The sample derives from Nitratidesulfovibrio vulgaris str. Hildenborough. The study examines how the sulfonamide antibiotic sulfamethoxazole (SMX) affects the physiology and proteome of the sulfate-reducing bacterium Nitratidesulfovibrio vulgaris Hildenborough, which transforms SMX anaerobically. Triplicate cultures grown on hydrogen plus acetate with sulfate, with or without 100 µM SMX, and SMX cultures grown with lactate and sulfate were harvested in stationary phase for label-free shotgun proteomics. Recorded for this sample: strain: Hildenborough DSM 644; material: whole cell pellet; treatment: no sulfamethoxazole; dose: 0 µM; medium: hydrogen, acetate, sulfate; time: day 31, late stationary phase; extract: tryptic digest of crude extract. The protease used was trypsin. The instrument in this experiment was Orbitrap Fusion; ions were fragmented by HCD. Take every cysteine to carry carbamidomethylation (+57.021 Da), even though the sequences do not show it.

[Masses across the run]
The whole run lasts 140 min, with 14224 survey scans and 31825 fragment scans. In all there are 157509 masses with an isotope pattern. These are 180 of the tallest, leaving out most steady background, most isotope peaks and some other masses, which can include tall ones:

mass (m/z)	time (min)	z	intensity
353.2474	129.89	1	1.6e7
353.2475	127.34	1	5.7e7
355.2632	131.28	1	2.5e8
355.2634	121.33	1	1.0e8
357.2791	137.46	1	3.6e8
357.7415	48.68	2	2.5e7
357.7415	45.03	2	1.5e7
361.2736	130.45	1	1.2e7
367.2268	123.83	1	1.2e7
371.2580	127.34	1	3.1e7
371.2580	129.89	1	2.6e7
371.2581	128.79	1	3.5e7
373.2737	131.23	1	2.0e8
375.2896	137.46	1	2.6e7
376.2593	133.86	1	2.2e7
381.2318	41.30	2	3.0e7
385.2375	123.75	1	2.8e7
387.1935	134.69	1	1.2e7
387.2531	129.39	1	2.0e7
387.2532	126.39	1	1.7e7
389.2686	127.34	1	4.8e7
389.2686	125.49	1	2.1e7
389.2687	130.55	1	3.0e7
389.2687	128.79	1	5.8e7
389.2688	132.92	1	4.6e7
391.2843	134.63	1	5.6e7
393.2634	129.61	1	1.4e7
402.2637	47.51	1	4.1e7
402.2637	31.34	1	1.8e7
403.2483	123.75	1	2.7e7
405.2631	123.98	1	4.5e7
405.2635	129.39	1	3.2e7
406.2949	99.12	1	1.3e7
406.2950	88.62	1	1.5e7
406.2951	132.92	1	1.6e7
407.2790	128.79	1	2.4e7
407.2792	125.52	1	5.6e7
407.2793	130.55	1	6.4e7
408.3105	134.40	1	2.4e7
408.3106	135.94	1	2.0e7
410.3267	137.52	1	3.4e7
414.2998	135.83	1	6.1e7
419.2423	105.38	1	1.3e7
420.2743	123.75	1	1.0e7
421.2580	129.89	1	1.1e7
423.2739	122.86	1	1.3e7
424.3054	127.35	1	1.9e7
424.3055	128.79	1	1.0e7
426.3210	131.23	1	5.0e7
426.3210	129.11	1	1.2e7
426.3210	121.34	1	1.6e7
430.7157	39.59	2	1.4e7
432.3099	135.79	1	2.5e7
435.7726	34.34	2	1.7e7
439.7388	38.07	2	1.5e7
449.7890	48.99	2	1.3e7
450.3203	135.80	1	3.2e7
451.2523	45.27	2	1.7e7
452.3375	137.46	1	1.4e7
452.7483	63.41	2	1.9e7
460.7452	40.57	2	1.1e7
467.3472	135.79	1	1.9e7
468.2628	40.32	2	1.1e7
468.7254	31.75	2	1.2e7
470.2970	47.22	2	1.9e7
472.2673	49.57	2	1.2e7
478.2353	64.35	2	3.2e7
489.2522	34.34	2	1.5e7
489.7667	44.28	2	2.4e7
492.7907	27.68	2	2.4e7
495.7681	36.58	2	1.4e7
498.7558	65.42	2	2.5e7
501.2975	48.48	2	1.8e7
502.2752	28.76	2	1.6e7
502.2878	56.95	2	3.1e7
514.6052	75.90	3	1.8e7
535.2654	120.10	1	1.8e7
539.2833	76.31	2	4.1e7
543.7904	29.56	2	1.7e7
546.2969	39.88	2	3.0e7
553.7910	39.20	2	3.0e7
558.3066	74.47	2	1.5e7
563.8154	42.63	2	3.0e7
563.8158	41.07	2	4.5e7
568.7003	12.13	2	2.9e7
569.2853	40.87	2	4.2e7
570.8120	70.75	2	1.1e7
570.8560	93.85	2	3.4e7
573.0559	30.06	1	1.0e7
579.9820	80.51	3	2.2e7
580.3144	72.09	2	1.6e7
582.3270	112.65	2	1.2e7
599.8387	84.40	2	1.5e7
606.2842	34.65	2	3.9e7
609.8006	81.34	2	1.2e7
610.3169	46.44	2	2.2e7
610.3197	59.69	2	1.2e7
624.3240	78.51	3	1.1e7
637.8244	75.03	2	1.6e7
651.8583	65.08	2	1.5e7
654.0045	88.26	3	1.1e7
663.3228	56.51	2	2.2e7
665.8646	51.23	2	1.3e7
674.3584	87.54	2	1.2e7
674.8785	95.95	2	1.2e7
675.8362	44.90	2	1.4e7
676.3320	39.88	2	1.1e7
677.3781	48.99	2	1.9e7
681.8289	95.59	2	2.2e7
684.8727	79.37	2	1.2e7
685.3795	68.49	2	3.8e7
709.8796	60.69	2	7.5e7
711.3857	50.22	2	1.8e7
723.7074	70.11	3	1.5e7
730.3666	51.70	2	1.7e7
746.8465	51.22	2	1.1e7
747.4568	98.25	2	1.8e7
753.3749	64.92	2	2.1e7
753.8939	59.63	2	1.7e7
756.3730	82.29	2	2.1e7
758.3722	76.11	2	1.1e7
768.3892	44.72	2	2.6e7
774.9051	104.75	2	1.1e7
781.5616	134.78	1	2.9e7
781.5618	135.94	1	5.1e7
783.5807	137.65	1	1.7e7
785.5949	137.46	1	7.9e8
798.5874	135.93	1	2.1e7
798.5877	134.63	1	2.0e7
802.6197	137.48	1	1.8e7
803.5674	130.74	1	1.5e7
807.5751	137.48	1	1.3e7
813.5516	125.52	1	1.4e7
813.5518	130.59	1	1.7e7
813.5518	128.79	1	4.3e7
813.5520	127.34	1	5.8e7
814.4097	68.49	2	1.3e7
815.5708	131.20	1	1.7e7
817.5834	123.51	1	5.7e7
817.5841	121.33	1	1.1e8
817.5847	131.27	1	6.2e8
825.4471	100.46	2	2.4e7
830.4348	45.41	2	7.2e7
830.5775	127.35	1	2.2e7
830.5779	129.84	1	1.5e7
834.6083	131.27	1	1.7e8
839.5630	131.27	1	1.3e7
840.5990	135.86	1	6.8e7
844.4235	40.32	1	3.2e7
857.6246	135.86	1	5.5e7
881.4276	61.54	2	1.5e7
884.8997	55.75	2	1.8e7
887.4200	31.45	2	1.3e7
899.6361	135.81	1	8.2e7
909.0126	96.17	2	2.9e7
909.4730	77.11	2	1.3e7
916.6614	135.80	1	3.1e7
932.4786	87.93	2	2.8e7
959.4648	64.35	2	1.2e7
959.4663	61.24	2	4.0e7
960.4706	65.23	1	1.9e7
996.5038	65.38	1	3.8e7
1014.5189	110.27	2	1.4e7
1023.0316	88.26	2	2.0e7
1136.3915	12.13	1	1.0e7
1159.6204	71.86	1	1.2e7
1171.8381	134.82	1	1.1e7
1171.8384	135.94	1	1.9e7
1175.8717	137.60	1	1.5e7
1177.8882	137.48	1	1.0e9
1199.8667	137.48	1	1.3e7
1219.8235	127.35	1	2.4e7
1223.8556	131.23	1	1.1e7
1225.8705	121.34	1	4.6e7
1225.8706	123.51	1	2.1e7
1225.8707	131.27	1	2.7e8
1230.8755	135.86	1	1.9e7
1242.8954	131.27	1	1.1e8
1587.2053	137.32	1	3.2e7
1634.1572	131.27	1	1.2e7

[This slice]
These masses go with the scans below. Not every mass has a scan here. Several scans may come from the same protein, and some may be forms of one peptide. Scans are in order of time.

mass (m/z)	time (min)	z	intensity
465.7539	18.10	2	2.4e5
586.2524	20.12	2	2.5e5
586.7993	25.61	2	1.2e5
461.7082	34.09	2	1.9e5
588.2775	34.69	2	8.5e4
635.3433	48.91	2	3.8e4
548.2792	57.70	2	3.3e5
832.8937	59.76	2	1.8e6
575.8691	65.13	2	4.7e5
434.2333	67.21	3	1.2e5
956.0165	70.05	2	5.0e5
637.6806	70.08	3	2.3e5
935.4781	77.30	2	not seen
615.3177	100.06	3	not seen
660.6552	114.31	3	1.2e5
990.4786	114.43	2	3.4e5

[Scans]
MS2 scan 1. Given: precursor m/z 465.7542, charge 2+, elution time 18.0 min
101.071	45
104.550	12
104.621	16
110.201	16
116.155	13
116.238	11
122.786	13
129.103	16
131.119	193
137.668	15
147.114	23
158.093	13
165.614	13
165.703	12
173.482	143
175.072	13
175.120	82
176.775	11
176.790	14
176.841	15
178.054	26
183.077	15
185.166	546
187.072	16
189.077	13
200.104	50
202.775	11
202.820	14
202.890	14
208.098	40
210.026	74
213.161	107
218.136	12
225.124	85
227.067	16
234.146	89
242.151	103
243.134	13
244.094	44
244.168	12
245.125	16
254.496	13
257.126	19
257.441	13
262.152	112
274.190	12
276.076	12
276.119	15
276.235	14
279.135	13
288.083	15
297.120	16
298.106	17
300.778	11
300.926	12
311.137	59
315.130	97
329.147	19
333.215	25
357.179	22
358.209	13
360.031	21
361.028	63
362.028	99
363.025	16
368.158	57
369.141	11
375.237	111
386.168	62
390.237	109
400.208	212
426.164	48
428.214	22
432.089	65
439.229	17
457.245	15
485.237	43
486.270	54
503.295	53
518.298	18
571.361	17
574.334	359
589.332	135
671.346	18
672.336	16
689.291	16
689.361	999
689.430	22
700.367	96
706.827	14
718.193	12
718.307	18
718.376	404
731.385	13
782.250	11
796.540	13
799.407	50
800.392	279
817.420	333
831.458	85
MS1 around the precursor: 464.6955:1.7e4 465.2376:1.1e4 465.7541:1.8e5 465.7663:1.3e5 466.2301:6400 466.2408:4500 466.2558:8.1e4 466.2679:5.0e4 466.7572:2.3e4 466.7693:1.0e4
Sequence: IQDAQISR, probability 99%
Protein: YicC family protein (DVU_0898, Q72DN1)
Interpreted peaks: 101.071 imm. Q; 158.093 y1-NH3; 175.120 y1; 187.072 internal DA; 200.104 internal AQ; 225.124 b2-NH3; 242.151 b2; 244.094 internal QD; 245.125 y2-NH3; 262.152 y2; 315.130 internal QDA; 357.179 b3; 358.209 y3-NH3; 375.237 y3; 400.208 y7-H2O++; 428.214 b4; 457.245 parent-NH3++; 486.270 y4-NH3; 503.295 y4; 574.334 y5; 671.346 y6-H2O; 672.336 y6-NH3; 689.361 y6; 799.407 y7-H2O; 800.392 y7-NH3; 817.420 y7
Another precursor seems to contribute: VIEAQGVSK [z=2] - 147.114 y1; 213.161 b2; 234.146 y2; 333.215 y3; 390.237 y4; 518.298 y5; 589.332 y6; 718.376 y7; 831.458 y8

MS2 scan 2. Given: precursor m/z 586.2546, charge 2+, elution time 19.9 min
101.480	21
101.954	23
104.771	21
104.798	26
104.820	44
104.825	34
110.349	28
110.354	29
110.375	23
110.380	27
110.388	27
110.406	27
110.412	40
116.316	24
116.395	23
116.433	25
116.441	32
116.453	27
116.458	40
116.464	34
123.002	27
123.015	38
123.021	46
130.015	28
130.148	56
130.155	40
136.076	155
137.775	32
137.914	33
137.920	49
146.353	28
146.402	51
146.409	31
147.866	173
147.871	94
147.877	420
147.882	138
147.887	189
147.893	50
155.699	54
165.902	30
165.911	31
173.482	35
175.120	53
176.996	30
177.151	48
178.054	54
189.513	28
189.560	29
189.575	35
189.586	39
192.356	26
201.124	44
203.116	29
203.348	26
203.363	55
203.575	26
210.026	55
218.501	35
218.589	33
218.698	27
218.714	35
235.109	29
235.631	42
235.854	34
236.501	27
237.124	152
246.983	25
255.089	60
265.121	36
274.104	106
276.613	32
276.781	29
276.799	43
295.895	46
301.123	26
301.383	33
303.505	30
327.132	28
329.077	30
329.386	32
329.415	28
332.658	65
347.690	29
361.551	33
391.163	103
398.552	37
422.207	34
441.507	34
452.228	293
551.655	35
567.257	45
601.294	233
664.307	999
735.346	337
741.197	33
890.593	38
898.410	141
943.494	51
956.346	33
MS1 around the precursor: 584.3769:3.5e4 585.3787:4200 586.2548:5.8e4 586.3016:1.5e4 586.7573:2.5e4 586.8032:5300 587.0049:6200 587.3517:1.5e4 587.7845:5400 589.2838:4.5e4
Sequence: GDTYAPDYNR, probability 99%
Protein: YicC family protein (DVU_0898, Q72DN1)
Interpreted peaks: 136.076 imm. Y; 175.120 y1; 274.104 b3; 332.658 y5++; 452.228 y3; 567.257 y4; 664.307 y5; 735.346 y6; 898.410 y7

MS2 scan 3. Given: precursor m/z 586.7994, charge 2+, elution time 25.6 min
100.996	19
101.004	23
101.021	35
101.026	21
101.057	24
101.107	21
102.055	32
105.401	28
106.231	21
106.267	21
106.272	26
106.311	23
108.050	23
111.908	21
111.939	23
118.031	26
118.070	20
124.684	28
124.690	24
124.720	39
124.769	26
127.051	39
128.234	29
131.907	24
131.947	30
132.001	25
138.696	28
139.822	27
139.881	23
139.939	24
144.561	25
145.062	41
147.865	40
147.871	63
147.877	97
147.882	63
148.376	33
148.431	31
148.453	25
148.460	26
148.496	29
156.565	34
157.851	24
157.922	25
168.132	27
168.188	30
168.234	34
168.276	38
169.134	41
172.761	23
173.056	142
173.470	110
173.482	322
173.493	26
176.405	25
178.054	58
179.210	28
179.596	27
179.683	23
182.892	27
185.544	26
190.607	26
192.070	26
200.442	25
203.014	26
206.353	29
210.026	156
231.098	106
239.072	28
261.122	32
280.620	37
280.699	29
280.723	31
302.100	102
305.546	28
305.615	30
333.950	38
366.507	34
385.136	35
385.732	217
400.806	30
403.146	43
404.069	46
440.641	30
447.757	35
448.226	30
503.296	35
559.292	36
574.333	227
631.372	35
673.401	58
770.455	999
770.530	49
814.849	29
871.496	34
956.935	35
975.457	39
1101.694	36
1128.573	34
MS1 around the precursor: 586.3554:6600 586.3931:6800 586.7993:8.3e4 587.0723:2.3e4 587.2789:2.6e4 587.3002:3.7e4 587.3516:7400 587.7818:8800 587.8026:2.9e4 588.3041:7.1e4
Sequence: GDETPVAQTVR, probability 99%
Protein: GTP-binding protein (DVU_1768, Q72B68)
Interpreted peaks: 102.055 imm. E; 145.062 a2; 173.056 b2; 302.100 b3; 385.136 b4-H2O; 385.732 y7++; 403.146 b4; 503.296 y4; 574.333 y5; 673.401 y6; 770.455 y7; 871.496 y8

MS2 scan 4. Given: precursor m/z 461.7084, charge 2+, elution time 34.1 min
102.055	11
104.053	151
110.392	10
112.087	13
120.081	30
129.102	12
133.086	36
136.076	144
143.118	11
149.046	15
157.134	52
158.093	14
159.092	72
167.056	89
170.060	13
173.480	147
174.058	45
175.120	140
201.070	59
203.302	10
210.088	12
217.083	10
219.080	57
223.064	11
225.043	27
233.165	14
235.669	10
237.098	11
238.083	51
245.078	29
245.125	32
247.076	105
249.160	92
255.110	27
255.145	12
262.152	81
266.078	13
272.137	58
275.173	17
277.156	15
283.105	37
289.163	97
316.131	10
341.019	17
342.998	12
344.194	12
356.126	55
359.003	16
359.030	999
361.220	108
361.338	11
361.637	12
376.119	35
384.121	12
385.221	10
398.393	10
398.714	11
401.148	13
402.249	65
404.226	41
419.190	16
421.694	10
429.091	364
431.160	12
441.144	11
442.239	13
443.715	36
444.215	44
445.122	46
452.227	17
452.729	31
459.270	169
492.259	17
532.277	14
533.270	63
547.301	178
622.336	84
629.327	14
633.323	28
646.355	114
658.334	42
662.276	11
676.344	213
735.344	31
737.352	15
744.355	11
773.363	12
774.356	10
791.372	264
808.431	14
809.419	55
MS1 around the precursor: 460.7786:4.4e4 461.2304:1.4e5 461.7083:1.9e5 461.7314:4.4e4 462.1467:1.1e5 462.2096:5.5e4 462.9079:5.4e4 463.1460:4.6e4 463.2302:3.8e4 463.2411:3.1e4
Sequence: MDEWVSR, probability 99%
Protein: YicC family protein (DVU_0898, Q72DN1)
Interpreted peaks: 102.055 imm. E; 104.053 imm. M; 112.087 imm. R-NH3; 158.093 y1-NH3; 159.092 imm. W; 175.120 y1; 219.080 a2; 245.125 y2-NH3; 247.076 b2; 262.152 y2; 344.194 y3-NH3; 361.220 y3; 376.119 b3; 431.160 internal DEW; 547.301 y4; 658.334 y5-H2O; 676.344 y5; 773.363 y6-H2O; 791.372 y6

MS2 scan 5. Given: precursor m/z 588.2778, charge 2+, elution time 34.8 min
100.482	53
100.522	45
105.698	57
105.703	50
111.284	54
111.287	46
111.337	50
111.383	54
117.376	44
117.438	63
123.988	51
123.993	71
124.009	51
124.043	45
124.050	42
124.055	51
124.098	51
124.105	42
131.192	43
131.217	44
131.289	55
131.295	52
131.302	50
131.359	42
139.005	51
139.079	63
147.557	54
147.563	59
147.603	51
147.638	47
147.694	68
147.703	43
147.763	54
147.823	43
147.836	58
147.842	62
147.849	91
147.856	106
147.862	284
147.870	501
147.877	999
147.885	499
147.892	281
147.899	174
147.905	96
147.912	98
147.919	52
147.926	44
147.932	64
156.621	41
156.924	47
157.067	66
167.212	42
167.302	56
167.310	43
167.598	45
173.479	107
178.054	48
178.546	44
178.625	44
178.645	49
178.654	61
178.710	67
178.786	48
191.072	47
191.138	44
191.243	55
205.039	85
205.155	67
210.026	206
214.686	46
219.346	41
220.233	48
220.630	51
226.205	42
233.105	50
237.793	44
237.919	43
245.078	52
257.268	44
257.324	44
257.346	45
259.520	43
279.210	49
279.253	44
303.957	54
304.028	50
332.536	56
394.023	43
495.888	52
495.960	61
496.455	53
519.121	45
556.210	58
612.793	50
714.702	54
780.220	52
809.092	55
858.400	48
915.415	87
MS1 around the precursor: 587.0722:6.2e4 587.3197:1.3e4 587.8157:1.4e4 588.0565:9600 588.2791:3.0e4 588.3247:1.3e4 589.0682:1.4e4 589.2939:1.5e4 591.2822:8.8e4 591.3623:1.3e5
Sequence: none found

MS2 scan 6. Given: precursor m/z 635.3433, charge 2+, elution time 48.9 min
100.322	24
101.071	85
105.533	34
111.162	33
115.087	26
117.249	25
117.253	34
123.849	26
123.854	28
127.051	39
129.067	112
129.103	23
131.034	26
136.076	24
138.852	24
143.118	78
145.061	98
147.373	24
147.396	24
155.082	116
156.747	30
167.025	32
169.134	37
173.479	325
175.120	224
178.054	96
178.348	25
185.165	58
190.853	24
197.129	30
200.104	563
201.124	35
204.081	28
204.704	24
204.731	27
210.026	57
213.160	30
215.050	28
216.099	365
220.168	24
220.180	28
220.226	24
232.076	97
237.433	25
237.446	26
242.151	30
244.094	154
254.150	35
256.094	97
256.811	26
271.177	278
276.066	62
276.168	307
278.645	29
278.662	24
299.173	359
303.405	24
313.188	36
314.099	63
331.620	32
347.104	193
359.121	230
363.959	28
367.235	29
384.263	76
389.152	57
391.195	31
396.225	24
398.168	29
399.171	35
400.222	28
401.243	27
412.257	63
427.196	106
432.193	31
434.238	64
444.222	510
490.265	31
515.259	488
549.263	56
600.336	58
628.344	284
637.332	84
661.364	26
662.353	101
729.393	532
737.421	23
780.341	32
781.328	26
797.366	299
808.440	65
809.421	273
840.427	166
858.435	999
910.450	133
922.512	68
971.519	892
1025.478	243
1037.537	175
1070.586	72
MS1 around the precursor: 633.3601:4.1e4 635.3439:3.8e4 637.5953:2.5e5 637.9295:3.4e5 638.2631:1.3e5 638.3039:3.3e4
Sequence: GAAVIETLAPGDR, probability 99%
Protein: GTP-binding protein (DVU_1768, Q72B68)
Interpreted peaks: 101.071 a2; 129.067 b2; 155.082 internal PG; 175.120 y1; 185.165 internal VI-CO; 200.104 b3; 213.160 internal VI; 242.151 internal AAV; 271.177 a4; 299.173 b4; 384.263 a5; 412.257 b5; 427.196 y4-NH3; 444.222 y4; 515.259 y5; 628.344 y6; 729.393 y7; 737.421 b8-H2O; 840.427 y8-H2O; 858.435 y8; 971.519 y9; 1070.586 y10

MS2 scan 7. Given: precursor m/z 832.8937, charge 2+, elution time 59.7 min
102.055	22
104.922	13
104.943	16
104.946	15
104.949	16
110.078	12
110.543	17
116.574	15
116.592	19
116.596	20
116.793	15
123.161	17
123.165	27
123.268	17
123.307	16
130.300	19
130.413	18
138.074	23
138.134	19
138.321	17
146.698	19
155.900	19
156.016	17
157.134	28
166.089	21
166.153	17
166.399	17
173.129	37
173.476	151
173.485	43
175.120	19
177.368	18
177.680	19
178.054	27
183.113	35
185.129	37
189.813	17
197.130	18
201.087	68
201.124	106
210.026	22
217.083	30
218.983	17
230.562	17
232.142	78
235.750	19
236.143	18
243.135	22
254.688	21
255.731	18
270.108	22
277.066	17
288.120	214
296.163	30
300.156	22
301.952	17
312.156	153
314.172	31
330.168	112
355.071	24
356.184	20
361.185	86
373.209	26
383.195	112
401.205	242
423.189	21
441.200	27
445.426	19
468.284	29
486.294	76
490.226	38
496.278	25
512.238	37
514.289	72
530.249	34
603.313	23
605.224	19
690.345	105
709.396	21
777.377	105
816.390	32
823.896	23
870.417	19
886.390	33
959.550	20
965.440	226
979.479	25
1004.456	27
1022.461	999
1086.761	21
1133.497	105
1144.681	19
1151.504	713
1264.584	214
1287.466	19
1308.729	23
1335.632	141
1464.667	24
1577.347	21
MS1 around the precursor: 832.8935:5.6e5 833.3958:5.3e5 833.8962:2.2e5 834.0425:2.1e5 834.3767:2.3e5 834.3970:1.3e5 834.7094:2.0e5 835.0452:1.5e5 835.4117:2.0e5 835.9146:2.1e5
Sequence: LSEALEGMGSSLEEGR, probability 99%
Protein: YicC family protein (DVU_0898, Q72DN1)
Interpreted peaks: 102.055 imm. E; 157.134 internal AL-CO; 173.129 a2; 175.120 y1; 183.113 b2-H2O; 185.129 internal AL; 201.087 internal EA; 201.124 b2; 217.083 internal SE; 232.142 y2; 243.135 internal LE; 270.108 internal SEA-H2O; 288.120 internal SEA; 296.163 internal EAL-H2O; 300.156 internal LEG; 312.156 b3-H2O; 314.172 internal EAL; 330.168 b3; 361.185 y3; 373.209 a4; 383.195 b4-H2O; 401.205 b4; 486.294 a5; 490.226 y4; 496.278 b5-H2O; 514.289 b5; 603.313 y5; 690.345 y6; 777.377 y7; 816.390 y8-H2O; 823.896 parent-H2O++; 965.440 y9; 1004.456 y10-H2O; 1022.461 y10; 1133.497 y11-H2O; 1151.504 y11; 1264.584 y12; 1335.632 y13; 1464.667 y14

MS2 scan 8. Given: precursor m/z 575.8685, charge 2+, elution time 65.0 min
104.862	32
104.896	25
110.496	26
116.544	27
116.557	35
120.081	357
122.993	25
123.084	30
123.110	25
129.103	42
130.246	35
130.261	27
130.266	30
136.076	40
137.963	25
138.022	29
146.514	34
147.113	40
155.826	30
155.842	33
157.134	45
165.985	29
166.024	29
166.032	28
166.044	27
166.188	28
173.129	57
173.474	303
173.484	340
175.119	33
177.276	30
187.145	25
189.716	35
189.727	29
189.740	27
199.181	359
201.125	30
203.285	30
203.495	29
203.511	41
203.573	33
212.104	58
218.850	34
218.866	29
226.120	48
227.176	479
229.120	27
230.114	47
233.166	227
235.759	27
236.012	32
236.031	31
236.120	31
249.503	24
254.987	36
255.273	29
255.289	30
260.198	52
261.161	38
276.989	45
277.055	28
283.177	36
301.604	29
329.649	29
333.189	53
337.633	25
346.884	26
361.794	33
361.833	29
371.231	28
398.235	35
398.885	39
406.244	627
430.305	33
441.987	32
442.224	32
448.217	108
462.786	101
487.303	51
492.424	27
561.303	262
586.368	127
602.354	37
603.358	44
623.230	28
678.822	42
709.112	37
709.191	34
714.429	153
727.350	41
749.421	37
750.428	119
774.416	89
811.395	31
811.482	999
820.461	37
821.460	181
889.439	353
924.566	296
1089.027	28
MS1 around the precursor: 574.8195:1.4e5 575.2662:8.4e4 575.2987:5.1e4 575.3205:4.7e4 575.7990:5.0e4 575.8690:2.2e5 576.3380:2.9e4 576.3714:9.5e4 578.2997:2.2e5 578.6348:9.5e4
Sequence: LILPQVQAIR, probability 99%
Protein: GTP-binding protein (DVU_1768, Q72B68)
Interpreted peaks: 175.119 y1; 199.181 a2; 227.176 b2; 406.244 y7++; 462.786 y8++; 487.303 y4; 586.368 y5; 714.429 y6; 811.482 y7; 924.566 y8
Another precursor seems to contribute: GATVAFGDIGLK [z=2] - 147.113 y1; 230.114 b3; 260.198 y2; 430.305 y4; 602.354 y6; 749.421 y7; 820.461 y8; 889.439 b10

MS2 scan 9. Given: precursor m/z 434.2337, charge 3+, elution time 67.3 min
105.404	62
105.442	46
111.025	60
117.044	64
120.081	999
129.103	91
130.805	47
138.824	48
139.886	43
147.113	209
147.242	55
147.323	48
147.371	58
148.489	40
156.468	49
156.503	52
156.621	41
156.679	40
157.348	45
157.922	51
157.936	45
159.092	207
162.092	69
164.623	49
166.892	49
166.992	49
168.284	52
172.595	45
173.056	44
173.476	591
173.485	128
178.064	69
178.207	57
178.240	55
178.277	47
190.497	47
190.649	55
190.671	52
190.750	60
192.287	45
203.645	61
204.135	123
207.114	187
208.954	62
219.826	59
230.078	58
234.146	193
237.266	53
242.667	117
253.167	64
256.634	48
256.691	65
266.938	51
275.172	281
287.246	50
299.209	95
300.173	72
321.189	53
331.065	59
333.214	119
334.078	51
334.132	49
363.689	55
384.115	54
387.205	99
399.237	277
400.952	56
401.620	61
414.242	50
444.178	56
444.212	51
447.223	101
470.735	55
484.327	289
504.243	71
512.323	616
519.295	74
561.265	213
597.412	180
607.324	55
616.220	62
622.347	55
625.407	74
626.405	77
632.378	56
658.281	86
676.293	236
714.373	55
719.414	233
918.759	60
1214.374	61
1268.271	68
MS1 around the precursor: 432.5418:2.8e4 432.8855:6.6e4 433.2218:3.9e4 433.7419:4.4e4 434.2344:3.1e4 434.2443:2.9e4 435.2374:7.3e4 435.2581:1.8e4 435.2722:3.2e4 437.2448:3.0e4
Sequence: LRELLDGGGDAGK, probability 99%
Protein: YicC family protein (DVU_0898, Q72DN1)
Interpreted peaks: 129.103 y1-H2O; 147.113 y1; 204.135 y2; 230.078 internal DGG; 253.167 b2-NH3; 275.172 y3; 399.237 b3; 447.223 y5; 484.327 a4; 504.243 y6; 512.323 b4; 561.265 y7; 597.412 a5; 625.407 b5; 658.281 y8-H2O; 676.293 y8
Another precursor seems to contribute: FSLWVSK [z=2] - 234.146 y2; 333.214 y3; 519.295 y4; 632.378 y5; 719.414 y6

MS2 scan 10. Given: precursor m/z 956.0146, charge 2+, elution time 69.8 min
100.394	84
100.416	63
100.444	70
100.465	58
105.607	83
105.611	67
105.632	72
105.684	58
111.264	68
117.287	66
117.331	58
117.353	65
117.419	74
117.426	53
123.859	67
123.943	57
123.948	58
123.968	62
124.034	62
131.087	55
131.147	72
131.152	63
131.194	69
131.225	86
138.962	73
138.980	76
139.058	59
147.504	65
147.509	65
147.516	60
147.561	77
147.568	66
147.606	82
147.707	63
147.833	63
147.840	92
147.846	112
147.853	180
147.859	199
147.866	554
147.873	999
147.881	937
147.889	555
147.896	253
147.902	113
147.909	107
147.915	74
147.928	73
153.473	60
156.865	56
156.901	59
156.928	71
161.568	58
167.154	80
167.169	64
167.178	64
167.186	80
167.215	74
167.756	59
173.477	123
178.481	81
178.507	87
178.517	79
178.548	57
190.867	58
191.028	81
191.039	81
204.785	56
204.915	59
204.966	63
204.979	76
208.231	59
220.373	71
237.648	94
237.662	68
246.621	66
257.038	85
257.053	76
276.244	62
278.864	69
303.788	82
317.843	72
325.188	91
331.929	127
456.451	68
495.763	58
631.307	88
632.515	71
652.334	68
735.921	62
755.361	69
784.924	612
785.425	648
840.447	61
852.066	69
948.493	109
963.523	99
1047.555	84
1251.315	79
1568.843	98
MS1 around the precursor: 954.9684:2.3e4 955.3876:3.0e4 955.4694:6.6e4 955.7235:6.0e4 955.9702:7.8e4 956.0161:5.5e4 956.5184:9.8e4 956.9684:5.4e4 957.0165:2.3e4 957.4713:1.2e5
Sequence: LTQPPDLVVCDSQVVLK, probability 90%
Protein: GTP-binding protein (DVU_1768, Q72B68)
Interpreted peaks: 325.188 b3-H2O; 652.334 b6; 784.924 y14++; 785.425 y14++ 13C; 840.447 y15-NH3++; 948.493 y8; 1047.555 y9; 1568.843 y14

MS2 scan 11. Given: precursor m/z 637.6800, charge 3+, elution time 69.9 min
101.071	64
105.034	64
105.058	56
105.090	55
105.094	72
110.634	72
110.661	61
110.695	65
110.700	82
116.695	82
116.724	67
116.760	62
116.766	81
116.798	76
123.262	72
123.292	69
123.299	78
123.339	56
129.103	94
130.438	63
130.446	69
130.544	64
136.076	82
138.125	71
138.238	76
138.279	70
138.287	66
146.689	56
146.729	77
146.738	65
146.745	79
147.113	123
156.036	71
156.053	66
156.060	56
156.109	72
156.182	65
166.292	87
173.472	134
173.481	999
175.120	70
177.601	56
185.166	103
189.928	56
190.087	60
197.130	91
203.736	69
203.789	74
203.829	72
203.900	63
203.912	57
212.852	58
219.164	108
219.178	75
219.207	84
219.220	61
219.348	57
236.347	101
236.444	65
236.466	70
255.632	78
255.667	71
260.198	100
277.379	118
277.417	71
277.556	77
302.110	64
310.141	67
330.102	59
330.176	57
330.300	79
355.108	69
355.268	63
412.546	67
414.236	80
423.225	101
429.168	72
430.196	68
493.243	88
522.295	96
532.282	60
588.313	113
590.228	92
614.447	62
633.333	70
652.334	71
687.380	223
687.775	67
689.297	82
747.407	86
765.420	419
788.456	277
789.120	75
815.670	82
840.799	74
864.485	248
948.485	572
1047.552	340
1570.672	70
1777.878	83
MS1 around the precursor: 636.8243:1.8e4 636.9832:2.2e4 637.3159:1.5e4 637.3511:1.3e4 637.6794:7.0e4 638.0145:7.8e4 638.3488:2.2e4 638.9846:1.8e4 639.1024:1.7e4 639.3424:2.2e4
Same neutral mass as scan 10, at another charge and at about the same time. The peaks in common include that scan's b6, y8 and y9.
Sequence: LTQPPDLVVCDSQVVLK, probability 90%
Protein: GTP-binding protein (DVU_1768, Q72B68)
Interpreted peaks: 101.071 imm. Q; 129.103 y1-H2O; 147.113 y1; 197.130 b2-H2O; 260.198 y2; 310.141 internal PPD; 414.236 internal SQVV; 423.225 b4-NH3; 430.196 internal DSQV; 522.295 internal PPDLV; 652.334 b6; 747.407 b7-H2O; 765.420 b7; 788.456 y7; 864.485 b8; 948.485 y8; 1047.552 y9

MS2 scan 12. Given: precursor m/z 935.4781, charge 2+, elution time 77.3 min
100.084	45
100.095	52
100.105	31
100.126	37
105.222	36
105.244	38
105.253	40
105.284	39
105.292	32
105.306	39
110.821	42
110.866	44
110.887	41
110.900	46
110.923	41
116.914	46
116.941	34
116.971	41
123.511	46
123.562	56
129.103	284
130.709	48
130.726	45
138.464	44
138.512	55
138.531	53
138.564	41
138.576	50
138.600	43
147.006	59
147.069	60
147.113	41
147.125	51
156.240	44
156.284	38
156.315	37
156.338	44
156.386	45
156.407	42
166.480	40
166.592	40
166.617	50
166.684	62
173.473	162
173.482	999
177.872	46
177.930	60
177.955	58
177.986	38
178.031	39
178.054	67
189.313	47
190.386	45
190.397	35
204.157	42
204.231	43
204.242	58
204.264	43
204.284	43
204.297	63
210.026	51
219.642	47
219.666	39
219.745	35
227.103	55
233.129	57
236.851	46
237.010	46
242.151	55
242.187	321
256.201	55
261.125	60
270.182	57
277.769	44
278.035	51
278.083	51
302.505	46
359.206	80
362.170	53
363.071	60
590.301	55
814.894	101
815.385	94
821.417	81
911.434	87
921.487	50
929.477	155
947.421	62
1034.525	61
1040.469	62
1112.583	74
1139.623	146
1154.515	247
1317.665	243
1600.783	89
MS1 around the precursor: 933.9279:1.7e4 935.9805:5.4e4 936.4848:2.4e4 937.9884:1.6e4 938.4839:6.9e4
Sequence: no peptide assigned

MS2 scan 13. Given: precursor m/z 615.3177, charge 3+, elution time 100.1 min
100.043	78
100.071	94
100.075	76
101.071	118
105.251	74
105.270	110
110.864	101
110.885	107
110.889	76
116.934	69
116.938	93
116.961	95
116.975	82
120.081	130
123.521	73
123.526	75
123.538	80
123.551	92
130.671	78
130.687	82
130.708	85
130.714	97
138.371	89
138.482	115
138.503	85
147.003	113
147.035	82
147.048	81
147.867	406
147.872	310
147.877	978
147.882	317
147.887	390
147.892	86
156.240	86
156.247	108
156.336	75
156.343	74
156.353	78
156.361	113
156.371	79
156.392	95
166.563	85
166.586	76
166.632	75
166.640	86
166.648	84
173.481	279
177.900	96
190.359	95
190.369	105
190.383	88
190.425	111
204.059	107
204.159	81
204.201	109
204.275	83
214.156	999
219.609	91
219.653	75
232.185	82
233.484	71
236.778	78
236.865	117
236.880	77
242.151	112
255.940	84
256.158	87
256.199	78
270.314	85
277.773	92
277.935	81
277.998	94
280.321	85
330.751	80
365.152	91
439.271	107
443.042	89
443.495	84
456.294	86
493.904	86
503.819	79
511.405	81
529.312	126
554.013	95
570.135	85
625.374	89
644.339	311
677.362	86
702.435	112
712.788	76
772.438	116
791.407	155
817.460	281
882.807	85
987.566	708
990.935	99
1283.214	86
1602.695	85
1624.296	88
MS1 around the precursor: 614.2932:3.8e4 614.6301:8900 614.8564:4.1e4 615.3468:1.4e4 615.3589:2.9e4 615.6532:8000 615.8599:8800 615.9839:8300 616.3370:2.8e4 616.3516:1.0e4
Sequence: ALGPFPAAQEAFDSIPRG, probability 60%
Protein: GTP-binding protein (DVU_1768, Q72B68), if the peptide is right
Interpreted peaks: 101.071 imm. Q; 120.081 imm. F; 214.156 a3; 242.151 b3; 529.312 y5; 644.339 y6; 791.407 y7

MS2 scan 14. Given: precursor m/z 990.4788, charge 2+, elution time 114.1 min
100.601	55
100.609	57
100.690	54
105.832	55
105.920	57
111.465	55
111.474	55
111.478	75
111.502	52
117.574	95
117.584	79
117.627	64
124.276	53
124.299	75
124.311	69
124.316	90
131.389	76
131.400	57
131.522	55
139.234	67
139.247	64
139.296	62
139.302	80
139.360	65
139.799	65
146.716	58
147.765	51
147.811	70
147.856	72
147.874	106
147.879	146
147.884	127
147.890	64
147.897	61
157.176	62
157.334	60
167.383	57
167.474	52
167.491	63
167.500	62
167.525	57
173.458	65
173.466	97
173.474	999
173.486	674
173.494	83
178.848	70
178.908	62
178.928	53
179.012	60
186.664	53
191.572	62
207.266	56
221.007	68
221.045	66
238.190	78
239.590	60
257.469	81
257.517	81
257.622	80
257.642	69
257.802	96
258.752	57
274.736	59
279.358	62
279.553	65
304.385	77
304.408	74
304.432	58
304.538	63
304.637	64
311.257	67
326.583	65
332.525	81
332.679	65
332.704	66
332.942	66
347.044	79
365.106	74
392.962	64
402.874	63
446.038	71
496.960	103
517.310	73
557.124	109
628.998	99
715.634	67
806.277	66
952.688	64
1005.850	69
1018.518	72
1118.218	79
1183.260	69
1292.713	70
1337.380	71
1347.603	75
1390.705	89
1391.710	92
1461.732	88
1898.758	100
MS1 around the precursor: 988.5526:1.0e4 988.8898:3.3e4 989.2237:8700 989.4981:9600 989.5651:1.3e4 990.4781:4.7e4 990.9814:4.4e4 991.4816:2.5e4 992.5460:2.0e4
Sequence: FDAGQAGAMLDALSDLAASR, probability 60%
Protein: YicC family protein (DVU_0898, Q72DN1), if the peptide is right
Interpreted peaks: 517.310 y5; 1018.518 y10; 1390.705 y14; 1391.710 y14 13C; 1461.732 y15

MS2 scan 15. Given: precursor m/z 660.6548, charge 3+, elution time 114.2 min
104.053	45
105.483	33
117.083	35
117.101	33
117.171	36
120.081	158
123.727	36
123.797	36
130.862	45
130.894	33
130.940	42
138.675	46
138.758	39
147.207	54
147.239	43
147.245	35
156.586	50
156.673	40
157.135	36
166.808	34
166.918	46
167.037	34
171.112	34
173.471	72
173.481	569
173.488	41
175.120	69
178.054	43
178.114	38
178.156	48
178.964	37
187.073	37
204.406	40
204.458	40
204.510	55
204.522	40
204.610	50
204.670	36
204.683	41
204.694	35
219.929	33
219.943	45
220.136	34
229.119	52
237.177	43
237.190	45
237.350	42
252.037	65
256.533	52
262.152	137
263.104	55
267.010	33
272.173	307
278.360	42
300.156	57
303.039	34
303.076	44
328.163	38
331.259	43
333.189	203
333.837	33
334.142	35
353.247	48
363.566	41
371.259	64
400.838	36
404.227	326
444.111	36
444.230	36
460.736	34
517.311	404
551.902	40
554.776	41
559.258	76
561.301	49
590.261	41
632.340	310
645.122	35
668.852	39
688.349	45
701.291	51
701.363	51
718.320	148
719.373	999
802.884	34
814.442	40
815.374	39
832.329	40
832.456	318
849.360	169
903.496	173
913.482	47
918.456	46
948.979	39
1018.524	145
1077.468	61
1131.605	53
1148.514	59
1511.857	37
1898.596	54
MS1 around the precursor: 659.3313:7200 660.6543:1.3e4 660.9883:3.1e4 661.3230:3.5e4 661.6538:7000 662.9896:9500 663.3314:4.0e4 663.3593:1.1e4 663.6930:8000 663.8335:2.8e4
Sequence: FDAGQAGAMLDALSDLAASR, probability 99%
Protein: YicC family protein (DVU_0898, Q72DN1)
Interpreted peaks: 104.053 imm. M; 120.081 imm. F; 175.120 y1; 187.073 internal DA; 229.119 internal LD; 262.152 y2; 263.104 b2; 300.156 internal LDA; 328.163 internal AGQA; 333.189 y3; 334.142 b3; 404.227 y4; 517.311 y5; 590.261 b6; 632.340 y6; 701.291 b8-NH3; 701.363 y7-H2O; 718.320 b8; 719.373 y7; 814.442 y8-H2O; 832.329 b9-NH3; 832.456 y8; 849.360 b9; 903.496 y9; 1018.524 y10; 1077.468 b11; 1131.605 y11; 1148.514 b12

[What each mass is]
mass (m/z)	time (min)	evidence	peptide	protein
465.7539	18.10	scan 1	IQDAQISR	YicC family protein (Q72DN1)
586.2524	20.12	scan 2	GDTYAPDYNR	YicC family protein (Q72DN1)
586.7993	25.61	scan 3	GDETPVAQTVR	GTP-binding protein (Q72B68)
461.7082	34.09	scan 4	MDEWVSR	YicC family protein (Q72DN1)
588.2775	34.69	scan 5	unassigned	-
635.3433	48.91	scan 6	GAAVIETLAPGDR	GTP-binding protein (Q72B68)
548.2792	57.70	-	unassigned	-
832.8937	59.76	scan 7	LSEALEGMGSSLEEGR	YicC family protein (Q72DN1)
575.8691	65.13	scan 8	LILPQVQAIR	GTP-binding protein (Q72B68)
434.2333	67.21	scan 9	LRELLDGGGDAGK	YicC family protein (Q72DN1)
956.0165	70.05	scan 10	LTQPPDLVVCDSQVVLK	GTP-binding protein (Q72B68)
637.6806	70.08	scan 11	LTQPPDLVVCDSQVVLK	GTP-binding protein (Q72B68)
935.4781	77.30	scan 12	unassigned	-
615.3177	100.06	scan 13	ALGPFPAAQEAFDSIPRG (uncertain)	GTP-binding protein (Q72B68), if the peptide is right
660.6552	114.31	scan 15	FDAGQAGAMLDALSDLAASR	YicC family protein (Q72DN1)
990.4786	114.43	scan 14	FDAGQAGAMLDALSDLAASR (uncertain)	YicC family protein (Q72DN1), if the peptide is right

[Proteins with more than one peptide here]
- Scans 1, 2, 4, 7, 9 and 15: 6 peptides of YicC family protein (DVU_0898, Q72DN1). These scans cover residues 80-109, 165-171, 191-206, 234-246 and 266-273 of its 293 residues. Scan 14 may belong here too.
- Scans 3, 6, 8, 10 and 11: 4 peptides of GTP-binding protein (DVU_1768, Q72B68). These scans cover residues 126-136, 204-213, 237-253 and 284-296 of its 410 residues. Scan 13 may belong here too.